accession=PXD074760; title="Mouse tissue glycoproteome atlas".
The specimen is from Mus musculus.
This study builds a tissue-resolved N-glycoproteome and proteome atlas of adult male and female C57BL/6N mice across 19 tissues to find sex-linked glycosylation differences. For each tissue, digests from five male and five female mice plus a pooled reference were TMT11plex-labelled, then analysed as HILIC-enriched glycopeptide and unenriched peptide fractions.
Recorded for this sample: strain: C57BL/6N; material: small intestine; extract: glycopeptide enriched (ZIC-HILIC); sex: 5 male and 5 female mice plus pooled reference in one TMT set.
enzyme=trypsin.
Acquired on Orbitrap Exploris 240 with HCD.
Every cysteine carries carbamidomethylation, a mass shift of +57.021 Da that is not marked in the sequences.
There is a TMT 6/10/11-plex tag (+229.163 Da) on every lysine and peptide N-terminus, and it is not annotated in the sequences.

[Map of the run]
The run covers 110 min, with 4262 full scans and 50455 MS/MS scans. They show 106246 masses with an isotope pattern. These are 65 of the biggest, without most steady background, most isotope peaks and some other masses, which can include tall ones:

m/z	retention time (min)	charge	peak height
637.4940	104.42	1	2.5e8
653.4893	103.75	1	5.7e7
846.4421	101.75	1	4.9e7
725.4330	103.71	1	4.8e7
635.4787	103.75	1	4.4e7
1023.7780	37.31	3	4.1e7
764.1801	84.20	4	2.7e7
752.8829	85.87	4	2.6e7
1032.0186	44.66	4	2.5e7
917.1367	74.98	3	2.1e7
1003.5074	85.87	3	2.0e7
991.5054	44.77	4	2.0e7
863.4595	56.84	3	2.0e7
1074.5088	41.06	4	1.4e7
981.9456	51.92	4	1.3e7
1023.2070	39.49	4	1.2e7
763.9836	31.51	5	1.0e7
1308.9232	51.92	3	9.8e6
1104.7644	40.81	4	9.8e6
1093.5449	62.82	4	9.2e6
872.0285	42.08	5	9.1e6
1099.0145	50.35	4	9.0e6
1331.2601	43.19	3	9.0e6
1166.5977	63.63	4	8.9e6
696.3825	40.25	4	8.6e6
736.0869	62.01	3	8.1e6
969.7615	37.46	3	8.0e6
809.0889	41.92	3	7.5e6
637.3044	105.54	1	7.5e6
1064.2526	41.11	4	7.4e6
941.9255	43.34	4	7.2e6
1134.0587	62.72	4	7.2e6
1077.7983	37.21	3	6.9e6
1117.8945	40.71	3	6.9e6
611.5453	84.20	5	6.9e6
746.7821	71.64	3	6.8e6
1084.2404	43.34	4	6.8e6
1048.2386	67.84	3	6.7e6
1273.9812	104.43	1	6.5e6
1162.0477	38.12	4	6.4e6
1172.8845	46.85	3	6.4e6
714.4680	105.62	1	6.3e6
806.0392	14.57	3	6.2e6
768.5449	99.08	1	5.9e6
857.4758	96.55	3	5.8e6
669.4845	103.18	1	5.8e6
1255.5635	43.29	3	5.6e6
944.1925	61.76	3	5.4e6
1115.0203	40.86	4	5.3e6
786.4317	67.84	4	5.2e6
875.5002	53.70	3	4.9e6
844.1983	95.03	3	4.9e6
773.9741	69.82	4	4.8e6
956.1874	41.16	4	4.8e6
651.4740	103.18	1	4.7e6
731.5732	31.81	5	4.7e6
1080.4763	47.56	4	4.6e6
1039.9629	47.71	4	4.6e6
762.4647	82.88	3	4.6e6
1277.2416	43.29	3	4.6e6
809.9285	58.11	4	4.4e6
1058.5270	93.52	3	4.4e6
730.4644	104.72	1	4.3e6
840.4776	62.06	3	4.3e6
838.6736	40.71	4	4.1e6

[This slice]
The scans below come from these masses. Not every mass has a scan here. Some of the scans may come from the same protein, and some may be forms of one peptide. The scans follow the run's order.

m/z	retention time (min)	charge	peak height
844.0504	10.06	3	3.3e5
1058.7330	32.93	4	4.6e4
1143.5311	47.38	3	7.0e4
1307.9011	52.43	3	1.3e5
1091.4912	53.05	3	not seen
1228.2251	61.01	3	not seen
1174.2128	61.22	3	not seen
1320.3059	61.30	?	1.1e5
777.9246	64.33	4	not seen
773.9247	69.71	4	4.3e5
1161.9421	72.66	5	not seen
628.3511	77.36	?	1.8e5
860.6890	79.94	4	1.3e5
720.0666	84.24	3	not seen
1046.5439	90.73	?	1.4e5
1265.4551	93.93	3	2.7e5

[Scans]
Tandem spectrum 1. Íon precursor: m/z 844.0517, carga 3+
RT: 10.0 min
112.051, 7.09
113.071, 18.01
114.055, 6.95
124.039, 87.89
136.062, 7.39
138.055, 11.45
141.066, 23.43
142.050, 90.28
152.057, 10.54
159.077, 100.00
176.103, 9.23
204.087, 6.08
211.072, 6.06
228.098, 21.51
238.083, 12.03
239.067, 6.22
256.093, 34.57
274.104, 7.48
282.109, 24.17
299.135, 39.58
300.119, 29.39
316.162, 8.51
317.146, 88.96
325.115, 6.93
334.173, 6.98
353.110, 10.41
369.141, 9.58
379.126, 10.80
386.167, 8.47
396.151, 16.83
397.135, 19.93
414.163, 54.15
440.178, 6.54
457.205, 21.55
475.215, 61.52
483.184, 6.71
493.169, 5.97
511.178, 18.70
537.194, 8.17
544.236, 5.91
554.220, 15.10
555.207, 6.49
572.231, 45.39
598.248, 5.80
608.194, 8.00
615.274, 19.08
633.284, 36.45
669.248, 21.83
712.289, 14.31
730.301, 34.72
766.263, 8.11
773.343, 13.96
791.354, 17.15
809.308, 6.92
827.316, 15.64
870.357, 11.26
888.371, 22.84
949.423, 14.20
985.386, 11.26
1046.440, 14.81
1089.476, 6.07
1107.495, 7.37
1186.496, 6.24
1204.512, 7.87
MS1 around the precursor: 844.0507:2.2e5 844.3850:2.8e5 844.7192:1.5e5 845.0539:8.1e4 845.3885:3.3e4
Sequences that fit: unidentified

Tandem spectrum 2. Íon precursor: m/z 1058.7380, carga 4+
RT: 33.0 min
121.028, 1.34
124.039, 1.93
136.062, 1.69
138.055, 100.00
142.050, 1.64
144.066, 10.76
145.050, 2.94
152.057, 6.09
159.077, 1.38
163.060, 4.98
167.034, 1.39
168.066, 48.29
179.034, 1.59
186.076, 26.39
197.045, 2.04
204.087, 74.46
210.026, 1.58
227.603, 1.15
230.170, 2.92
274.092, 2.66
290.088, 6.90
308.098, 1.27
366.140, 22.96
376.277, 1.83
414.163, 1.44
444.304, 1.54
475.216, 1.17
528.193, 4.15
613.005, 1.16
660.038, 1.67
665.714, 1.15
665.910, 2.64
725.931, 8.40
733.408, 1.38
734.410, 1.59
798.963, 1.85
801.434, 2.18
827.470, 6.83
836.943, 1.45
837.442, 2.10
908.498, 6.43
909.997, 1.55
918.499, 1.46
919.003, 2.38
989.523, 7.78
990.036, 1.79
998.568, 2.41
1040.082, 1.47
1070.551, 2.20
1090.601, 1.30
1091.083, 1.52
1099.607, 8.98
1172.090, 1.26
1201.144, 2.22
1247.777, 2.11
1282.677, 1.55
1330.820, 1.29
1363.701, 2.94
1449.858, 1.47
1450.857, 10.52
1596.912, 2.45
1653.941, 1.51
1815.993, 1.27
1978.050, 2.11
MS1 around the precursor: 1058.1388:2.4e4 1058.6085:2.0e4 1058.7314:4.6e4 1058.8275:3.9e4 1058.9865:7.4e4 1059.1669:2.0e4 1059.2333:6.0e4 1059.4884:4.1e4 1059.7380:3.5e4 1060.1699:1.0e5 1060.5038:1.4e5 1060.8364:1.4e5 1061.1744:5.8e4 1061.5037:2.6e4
Sequences that fit: no peptide assigned

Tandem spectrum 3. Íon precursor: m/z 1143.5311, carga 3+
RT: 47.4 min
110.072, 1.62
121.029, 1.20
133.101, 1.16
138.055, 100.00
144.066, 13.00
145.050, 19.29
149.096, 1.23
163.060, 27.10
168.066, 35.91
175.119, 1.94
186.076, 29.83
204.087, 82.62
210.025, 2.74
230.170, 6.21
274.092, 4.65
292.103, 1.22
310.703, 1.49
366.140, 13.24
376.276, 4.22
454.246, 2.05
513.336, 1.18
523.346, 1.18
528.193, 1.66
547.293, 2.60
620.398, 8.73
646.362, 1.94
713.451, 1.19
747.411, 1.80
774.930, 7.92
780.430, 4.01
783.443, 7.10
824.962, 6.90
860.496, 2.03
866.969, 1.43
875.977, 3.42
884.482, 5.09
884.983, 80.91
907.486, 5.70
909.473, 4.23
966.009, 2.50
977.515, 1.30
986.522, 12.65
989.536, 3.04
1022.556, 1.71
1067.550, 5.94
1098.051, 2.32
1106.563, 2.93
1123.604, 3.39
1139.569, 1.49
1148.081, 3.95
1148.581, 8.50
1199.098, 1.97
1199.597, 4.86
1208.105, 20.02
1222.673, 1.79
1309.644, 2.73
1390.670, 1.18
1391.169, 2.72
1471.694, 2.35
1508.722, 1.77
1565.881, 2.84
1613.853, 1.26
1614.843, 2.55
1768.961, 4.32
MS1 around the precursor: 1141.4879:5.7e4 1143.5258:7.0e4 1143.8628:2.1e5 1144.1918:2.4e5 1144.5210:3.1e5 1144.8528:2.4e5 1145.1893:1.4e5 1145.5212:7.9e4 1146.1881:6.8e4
Sequences that fit: not identified

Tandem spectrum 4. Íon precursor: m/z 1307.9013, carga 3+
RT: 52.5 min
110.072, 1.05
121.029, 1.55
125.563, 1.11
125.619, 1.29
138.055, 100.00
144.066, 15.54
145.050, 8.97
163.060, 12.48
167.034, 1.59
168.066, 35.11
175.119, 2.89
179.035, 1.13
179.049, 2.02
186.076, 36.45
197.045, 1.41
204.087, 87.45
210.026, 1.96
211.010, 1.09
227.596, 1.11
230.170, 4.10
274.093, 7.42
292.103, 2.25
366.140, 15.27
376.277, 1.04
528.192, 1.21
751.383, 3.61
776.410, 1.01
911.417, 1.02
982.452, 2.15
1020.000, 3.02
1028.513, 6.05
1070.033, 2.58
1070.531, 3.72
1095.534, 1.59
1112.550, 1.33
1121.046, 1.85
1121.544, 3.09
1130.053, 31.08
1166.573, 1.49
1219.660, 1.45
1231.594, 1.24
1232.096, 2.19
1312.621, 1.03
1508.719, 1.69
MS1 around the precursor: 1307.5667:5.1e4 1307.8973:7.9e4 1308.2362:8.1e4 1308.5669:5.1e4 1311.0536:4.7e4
Sequences that fit:
  GTFTDCALANMTQQIR carrying about 1865 Da of N-glycan of unsettled composition, taking the precursor as the M+1 isotope peak (0.90)
From: Collagen alpha-2(VI) chain (Col6a2, Q02788)
Peak assignments: 175.119 (y1); 776.410 (y6); 751.383 (b5); 911.417 (b6); 982.452 (b7); 1095.534 (b8); 1166.573 (b9); 138.055 (HexNAc fragment); 144.066 (HexNAc fragment); 168.066 (HexNAc-2H2O); 186.076 (HexNAc-H2O); 204.087 (HexNAc); 366.140 (HexHexNAc); 528.192 (Hex2HexNAc); 1028.513 (Y0++); 1130.053 (Y1++); 1231.594 (Y2++); 1312.621 (Y3++); 230.170 (tag ion); 1232.096 (Y2++ 13C)

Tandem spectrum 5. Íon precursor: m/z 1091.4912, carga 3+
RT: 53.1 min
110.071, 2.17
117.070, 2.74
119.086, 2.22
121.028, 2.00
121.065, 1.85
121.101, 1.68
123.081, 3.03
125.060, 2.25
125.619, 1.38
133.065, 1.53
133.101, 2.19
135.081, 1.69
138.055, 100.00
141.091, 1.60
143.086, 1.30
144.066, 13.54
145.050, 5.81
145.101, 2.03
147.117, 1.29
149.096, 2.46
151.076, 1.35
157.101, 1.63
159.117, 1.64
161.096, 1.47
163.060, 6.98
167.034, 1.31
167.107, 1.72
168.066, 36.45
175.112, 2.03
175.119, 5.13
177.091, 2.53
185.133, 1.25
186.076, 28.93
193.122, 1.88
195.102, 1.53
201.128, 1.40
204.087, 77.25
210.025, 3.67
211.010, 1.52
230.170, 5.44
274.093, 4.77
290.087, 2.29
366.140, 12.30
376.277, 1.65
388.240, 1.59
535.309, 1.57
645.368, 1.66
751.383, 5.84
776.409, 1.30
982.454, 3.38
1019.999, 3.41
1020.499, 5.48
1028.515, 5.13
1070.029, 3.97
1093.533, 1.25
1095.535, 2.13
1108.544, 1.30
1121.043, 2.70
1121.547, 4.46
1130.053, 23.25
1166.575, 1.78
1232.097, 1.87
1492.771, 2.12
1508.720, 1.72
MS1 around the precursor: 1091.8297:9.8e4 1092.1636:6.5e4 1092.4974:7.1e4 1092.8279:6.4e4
Sequences that fit:
  GTFTDCALAN(HexNAc2Hex5)MTQQIR (0.90)
From: Collagen alpha-2(VI) chain (Col6a2, Q02788)
Peak assignments: 175.119 (y1); 645.368 (y5); 776.409 (y6); 388.240 (b2); 535.309 (b3); 751.383 (b5); 982.454 (b7); 1095.535 (b8); 1166.575 (b9); 138.055 (HexNAc fragment); 144.066 (HexNAc fragment); 168.066 (HexNAc-2H2O); 186.076 (HexNAc-H2O); 204.087 (HexNAc); 366.140 (HexHexNAc); 1028.515 (Y0++); 1130.053 (Y1++); 230.170 (tag ion)

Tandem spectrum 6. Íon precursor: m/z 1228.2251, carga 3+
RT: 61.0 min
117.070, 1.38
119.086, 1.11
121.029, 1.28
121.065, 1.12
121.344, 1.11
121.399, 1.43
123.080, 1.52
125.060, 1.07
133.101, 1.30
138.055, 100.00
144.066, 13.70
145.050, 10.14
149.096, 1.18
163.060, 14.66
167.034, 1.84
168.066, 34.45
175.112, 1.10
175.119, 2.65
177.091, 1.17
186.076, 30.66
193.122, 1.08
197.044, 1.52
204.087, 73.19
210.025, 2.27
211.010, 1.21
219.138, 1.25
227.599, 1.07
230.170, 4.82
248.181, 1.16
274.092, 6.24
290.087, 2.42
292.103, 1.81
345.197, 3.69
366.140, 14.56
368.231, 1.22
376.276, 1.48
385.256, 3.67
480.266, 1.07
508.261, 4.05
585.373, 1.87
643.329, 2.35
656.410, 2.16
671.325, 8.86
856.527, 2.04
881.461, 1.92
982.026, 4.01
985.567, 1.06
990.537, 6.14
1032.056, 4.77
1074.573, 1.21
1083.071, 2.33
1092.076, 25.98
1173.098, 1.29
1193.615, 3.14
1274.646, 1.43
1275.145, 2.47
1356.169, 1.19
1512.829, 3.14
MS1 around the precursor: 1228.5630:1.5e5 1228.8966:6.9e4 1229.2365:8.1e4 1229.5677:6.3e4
Sequences that fit:
  DYYPINESLASLPLR carrying about 1703 Da of N-glycan of unsettled composition (0.90)
From: Putative lipid scramblase CLPTM1 (Clptm1, Q8VBZ3)
Peak assignments: 175.119 (y1); 385.256 (y3); 585.373 (y5); 656.410 (y6); 856.527 (y8); 985.567 (y9); 345.197 (b1); 508.261 (b2); 671.325 (b3); 881.461 (b5); 368.231 (y3-NH3); 480.266 (a2); 643.329 (a3); 138.055 (HexNAc fragment); 144.066 (HexNAc fragment); 168.066 (HexNAc-2H2O); 186.076 (HexNAc-H2O); 204.087 (HexNAc); 366.140 (HexHexNAc); 990.537 (Y0++); 1092.076 (Y1++); 1193.615 (Y2++); 1274.646 (Y3++); 230.170 (tag ion); 1275.145 (Y3++ 13C)

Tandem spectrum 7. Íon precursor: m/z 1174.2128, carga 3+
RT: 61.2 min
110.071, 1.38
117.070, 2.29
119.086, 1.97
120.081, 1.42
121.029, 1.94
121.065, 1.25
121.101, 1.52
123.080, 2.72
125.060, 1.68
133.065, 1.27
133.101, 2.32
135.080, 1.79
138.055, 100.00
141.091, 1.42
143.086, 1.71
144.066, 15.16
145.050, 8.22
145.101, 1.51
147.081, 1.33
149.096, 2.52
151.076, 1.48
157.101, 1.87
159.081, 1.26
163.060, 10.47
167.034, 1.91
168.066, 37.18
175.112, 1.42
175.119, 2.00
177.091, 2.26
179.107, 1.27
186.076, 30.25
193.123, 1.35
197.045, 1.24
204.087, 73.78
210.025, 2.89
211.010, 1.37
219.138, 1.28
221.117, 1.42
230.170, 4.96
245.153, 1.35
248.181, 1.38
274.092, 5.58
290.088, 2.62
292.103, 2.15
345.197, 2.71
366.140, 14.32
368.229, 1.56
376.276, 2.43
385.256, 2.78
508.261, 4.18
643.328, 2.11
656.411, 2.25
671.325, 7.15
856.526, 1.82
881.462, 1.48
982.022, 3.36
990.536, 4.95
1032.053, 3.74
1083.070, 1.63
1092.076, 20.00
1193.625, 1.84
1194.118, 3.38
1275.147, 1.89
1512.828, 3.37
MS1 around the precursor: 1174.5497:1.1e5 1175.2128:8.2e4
Sequences that fit:
  DYYPINESLASLPLR carrying about 1541 Da of N-glycan of unsettled composition (0.90)
From: Putative lipid scramblase CLPTM1 (Clptm1, Q8VBZ3)
Peak assignments: 175.119 (y1); 385.256 (y3); 656.411 (y6); 856.526 (y8); 345.197 (b1); 508.261 (b2); 671.325 (b3); 881.462 (b5); 368.229 (y3-NH3); 643.328 (a3); 138.055 (HexNAc fragment); 144.066 (HexNAc fragment); 168.066 (HexNAc-2H2O); 186.076 (HexNAc-H2O); 204.087 (HexNAc); 366.140 (HexHexNAc); 990.536 (Y0++); 1092.076 (Y1++); 1193.625 (Y2++); 230.170 (tag ion); 1194.118 (Y2++ 13C)

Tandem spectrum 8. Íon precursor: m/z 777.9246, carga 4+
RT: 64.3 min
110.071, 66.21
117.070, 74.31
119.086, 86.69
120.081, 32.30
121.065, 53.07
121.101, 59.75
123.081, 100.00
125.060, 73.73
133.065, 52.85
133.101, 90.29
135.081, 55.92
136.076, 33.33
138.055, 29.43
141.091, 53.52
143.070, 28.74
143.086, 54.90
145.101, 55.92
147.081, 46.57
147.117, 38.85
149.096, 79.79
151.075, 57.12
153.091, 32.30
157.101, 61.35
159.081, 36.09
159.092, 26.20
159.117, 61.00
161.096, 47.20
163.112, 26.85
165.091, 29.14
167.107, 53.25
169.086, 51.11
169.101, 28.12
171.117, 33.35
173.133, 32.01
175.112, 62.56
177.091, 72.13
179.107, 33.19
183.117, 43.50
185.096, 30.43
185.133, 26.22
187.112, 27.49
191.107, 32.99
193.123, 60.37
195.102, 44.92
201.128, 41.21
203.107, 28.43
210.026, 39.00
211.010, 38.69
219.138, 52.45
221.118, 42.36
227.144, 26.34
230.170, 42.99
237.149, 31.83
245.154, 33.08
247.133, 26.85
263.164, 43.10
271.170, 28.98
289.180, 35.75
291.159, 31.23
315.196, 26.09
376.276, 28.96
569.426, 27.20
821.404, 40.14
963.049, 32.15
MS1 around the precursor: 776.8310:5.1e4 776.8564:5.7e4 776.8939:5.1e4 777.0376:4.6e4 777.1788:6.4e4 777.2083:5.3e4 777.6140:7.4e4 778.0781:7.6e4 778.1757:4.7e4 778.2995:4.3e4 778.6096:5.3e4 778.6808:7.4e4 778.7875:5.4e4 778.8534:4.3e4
Sequences that fit:
  IIIHGFIDKGEENWLSDM(ox)CK (0.60)
  anything else (0.40)
From: Pancreatic triacylglycerol lipase (Pnlip, Q6P8U6), if the peptide is right
Peak assignments: 376.276 (y1); 569.426 (b3); 963.049 (b13++); 821.404 (y5-CH4SO); 110.071 (Imm-H); 120.081 (Imm-F); 159.092 (Imm-W); 230.170 (tag ion)

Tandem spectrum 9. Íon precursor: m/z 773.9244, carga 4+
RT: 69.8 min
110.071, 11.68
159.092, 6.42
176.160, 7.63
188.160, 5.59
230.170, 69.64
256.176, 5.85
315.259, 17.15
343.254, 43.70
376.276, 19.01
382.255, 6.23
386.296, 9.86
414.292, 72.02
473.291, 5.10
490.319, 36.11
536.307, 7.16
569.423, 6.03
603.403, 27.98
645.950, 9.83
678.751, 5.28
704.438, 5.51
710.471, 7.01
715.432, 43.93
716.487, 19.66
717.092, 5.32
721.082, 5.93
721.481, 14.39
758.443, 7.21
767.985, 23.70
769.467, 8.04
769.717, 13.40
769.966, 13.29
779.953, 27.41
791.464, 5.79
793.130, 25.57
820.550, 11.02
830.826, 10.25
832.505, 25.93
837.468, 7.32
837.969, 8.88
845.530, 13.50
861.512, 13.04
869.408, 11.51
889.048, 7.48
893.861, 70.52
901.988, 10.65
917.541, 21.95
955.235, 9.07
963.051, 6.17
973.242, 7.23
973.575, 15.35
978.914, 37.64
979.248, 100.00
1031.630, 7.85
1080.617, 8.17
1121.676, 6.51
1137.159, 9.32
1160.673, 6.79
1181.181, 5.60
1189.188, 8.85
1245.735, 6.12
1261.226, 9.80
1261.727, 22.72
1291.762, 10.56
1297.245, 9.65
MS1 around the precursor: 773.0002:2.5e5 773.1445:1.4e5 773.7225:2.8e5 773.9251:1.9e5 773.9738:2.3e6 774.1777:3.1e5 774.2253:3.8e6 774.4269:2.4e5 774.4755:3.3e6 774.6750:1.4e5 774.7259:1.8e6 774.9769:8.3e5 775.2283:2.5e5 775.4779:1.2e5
Sequences that fit:
  IIIHGFIDKGEENWLSDMCK (0.90)
From: Pancreatic triacylglycerol lipase (Pnlip, Q6P8U6)
Peak assignments: 376.276 (y1); 536.307 (y2); 869.408 (y5); 343.254 (b1); 569.423 (b3); 382.255 (b5++); 963.051 (b13++); 767.985 (b10-H2O++); 832.505 (b11-H2O++); 315.259 (a1); 110.071 (Imm-H); 159.092 (Imm-W); 230.170 (tag ion)
Another precursor seems to contribute: LAPPLVIKEDEIRESVEIINK [z=4] - 414.292 (b2); 490.319 (y2); 603.403 (y3); 716.487 (y4); 721.481 (b5); 820.550 (b6); 845.530 (y5); 1031.630 (y7); 1160.673 (y8)

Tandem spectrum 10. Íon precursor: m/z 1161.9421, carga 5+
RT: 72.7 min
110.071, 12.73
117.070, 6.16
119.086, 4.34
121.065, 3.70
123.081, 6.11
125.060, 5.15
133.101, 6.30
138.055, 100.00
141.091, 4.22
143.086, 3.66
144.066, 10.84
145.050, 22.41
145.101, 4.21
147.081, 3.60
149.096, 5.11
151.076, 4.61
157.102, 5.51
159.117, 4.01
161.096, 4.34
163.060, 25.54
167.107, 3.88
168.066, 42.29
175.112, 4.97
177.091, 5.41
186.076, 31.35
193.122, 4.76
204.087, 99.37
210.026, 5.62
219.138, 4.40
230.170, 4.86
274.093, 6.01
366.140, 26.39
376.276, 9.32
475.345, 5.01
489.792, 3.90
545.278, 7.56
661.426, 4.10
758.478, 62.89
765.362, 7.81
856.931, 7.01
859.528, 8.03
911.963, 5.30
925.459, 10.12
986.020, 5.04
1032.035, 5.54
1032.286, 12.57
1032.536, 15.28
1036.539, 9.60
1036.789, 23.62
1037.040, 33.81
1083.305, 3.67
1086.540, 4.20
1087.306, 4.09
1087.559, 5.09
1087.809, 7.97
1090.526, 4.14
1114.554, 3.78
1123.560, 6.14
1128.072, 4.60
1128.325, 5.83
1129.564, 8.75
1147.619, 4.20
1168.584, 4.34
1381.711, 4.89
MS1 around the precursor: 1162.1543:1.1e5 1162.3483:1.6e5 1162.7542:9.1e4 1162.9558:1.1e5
Sequences that fit:
  AEDYGPVEVISHWHPN(HexNAc2Hex9)ITINIVDDHTPWVK via the M+1 peak (0.90)
From: Putative lipid scramblase CLPTM1 (Clptm1, Q8VBZ3)
Peak assignments: 376.276 (y1); 475.345 (y2); 661.426 (y3); 758.478 (y4); 859.528 (y5); 545.278 (b3); 765.362 (b5); 1090.526 (b8); 856.931 (b13++); 925.459 (b14++); 1087.559 (b17++); 489.792 (y6-H2O++); 1129.564 (b18-NH3++); 138.055 (HexNAc fragment); 144.066 (HexNAc fragment); 168.066 (HexNAc-2H2O); 186.076 (HexNAc-H2O); 204.087 (HexNAc); 366.140 (HexHexNAc); 1036.539 (Y1++++); 1087.306 (Y2++++); 1381.711 (Y1+++); 110.071 (Imm-H); 230.170 (tag ion); 1036.789 (Y1++++ 13C); 1037.040 (Y1++++ 13C2)

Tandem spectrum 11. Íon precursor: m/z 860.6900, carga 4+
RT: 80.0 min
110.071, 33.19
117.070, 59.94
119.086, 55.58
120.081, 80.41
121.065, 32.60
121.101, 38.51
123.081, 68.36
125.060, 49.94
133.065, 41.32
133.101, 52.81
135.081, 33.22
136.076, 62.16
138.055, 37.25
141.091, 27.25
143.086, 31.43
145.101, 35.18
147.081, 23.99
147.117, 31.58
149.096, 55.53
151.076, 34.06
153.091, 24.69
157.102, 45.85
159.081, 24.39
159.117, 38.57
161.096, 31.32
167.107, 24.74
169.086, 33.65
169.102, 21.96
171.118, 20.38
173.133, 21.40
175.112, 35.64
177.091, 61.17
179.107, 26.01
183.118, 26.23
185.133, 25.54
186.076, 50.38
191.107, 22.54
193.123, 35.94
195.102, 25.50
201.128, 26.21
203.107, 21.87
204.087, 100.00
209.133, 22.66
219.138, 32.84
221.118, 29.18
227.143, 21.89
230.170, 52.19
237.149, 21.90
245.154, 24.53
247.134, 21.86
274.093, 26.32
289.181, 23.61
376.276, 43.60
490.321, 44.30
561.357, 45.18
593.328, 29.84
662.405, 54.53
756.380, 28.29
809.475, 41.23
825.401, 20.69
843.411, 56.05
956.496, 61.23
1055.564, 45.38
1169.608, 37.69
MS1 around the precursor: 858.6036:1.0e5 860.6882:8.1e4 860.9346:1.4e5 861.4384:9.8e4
Sequences that fit:
  FYTDSIVNPTGFAGFSCSSYSLFTANK (0.90)
From: Pancreatic triacylglycerol lipase (Pnlip, Q6P8U6)
Peak assignments: 376.276 (y1); 490.321 (y2); 561.357 (y3); 662.405 (y4); 809.475 (y5); 756.380 (b4); 843.411 (b5); 956.496 (b6); 1055.564 (b7); 1169.608 (b8); 237.149 (y2-NH3++); 825.401 (b5-H2O); 120.081 (Imm-F); 136.076 (Imm-Y); 230.170 (tag ion)

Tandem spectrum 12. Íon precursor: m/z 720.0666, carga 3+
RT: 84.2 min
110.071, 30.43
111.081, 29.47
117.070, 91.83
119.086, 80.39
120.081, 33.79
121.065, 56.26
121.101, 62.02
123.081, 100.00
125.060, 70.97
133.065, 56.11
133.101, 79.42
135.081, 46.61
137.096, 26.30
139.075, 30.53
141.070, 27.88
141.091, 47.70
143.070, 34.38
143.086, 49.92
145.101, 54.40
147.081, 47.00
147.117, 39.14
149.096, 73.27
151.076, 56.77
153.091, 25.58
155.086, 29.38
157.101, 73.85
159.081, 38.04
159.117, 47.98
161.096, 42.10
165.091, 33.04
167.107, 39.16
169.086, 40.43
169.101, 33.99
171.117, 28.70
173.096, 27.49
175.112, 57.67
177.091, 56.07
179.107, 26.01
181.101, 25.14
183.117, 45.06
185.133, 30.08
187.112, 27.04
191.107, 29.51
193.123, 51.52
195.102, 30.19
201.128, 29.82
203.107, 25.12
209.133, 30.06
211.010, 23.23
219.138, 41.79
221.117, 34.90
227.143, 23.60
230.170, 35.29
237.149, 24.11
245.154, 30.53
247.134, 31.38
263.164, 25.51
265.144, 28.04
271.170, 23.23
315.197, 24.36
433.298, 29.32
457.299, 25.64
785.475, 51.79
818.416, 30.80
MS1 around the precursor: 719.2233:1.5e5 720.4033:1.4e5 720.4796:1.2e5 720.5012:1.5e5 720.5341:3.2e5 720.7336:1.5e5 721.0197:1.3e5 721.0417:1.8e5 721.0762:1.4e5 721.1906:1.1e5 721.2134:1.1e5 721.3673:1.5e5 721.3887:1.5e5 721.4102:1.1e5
Sequences that fit:
  NILSQIVDIDGIWEGTR (0.60)
  anything else (0.40)
From: Pancreatic triacylglycerol lipase (Pnlip, Q6P8U6), if the peptide is right
Peak assignments: 818.416 (y7); 457.299 (b2); 785.475 (b5); 230.170 (tag ion)

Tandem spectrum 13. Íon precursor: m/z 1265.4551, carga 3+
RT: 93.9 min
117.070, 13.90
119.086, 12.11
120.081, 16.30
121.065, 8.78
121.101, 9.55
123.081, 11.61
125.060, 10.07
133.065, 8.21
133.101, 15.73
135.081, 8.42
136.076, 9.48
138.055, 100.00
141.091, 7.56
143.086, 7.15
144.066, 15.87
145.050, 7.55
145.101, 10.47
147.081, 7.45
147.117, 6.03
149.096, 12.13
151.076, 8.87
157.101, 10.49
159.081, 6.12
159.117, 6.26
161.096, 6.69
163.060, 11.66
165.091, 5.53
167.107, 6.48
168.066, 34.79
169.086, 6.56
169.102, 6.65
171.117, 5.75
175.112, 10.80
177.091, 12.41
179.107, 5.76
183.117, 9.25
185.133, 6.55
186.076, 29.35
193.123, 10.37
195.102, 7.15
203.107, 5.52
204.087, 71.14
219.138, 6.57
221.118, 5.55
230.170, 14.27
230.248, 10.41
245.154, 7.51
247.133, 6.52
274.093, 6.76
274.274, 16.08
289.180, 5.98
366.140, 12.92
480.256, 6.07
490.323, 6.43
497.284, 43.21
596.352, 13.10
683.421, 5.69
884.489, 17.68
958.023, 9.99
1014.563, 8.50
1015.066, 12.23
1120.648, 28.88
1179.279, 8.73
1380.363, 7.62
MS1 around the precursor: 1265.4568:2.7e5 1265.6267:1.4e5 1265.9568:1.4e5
Sequences that fit: not identified

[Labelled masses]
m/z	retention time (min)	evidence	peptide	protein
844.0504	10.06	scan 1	unknown	-
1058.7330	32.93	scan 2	unknown	-
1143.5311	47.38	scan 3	unknown	-
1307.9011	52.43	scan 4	GTFTDCALANMTQQIR plus an N-glycan near 1865 Da; its composition is open, taking the precursor as the M+1 isotope peak	Col6a2
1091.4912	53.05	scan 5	GTFTDCALAN(HexNAc2Hex5)MTQQIR	Col6a2
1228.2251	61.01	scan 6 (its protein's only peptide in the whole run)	DYYPINESLASLPLR, glycosylated (about 1703 Da of glycan, composition uncertain)	Clptm1 (rests on one peptide)
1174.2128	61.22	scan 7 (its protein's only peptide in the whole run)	DYYPINESLASLPLR plus an N-glycan near 1541 Da; its composition is open	Clptm1 (rests on one peptide)
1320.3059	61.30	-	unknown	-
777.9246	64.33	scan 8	IIIHGFIDKGEENWLSDM(ox)CK (uncertain)	Pnlip, if the peptide is right
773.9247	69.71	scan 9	IIIHGFIDKGEENWLSDMCK	Pnlip
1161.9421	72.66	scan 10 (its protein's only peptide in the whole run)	AEDYGPVEVISHWHPN(HexNAc2Hex9)ITINIVDDHTPWVK via the M+1 peak	Clptm1 (rests on one peptide)
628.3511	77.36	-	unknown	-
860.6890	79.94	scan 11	FYTDSIVNPTGFAGFSCSSYSLFTANK	Pnlip
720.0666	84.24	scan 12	NILSQIVDIDGIWEGTR (uncertain)	Pnlip, if the peptide is right
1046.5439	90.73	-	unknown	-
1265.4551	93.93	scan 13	unknown	-

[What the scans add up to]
- Scans 6, 7 and 10: 2 peptides of Putative lipid scramblase CLPTM1 (Clptm1, Q8VBZ3). These scans cover residues 226-255 and 290-304 of its 664 residues.
- Scans 9 and 11: 2 peptides of Pancreatic triacylglycerol lipase (Pnlip, Q6P8U6). These scans cover residues 89-108 and 286-312 of its 465 residues. Scans 8 and 12 may belong here too.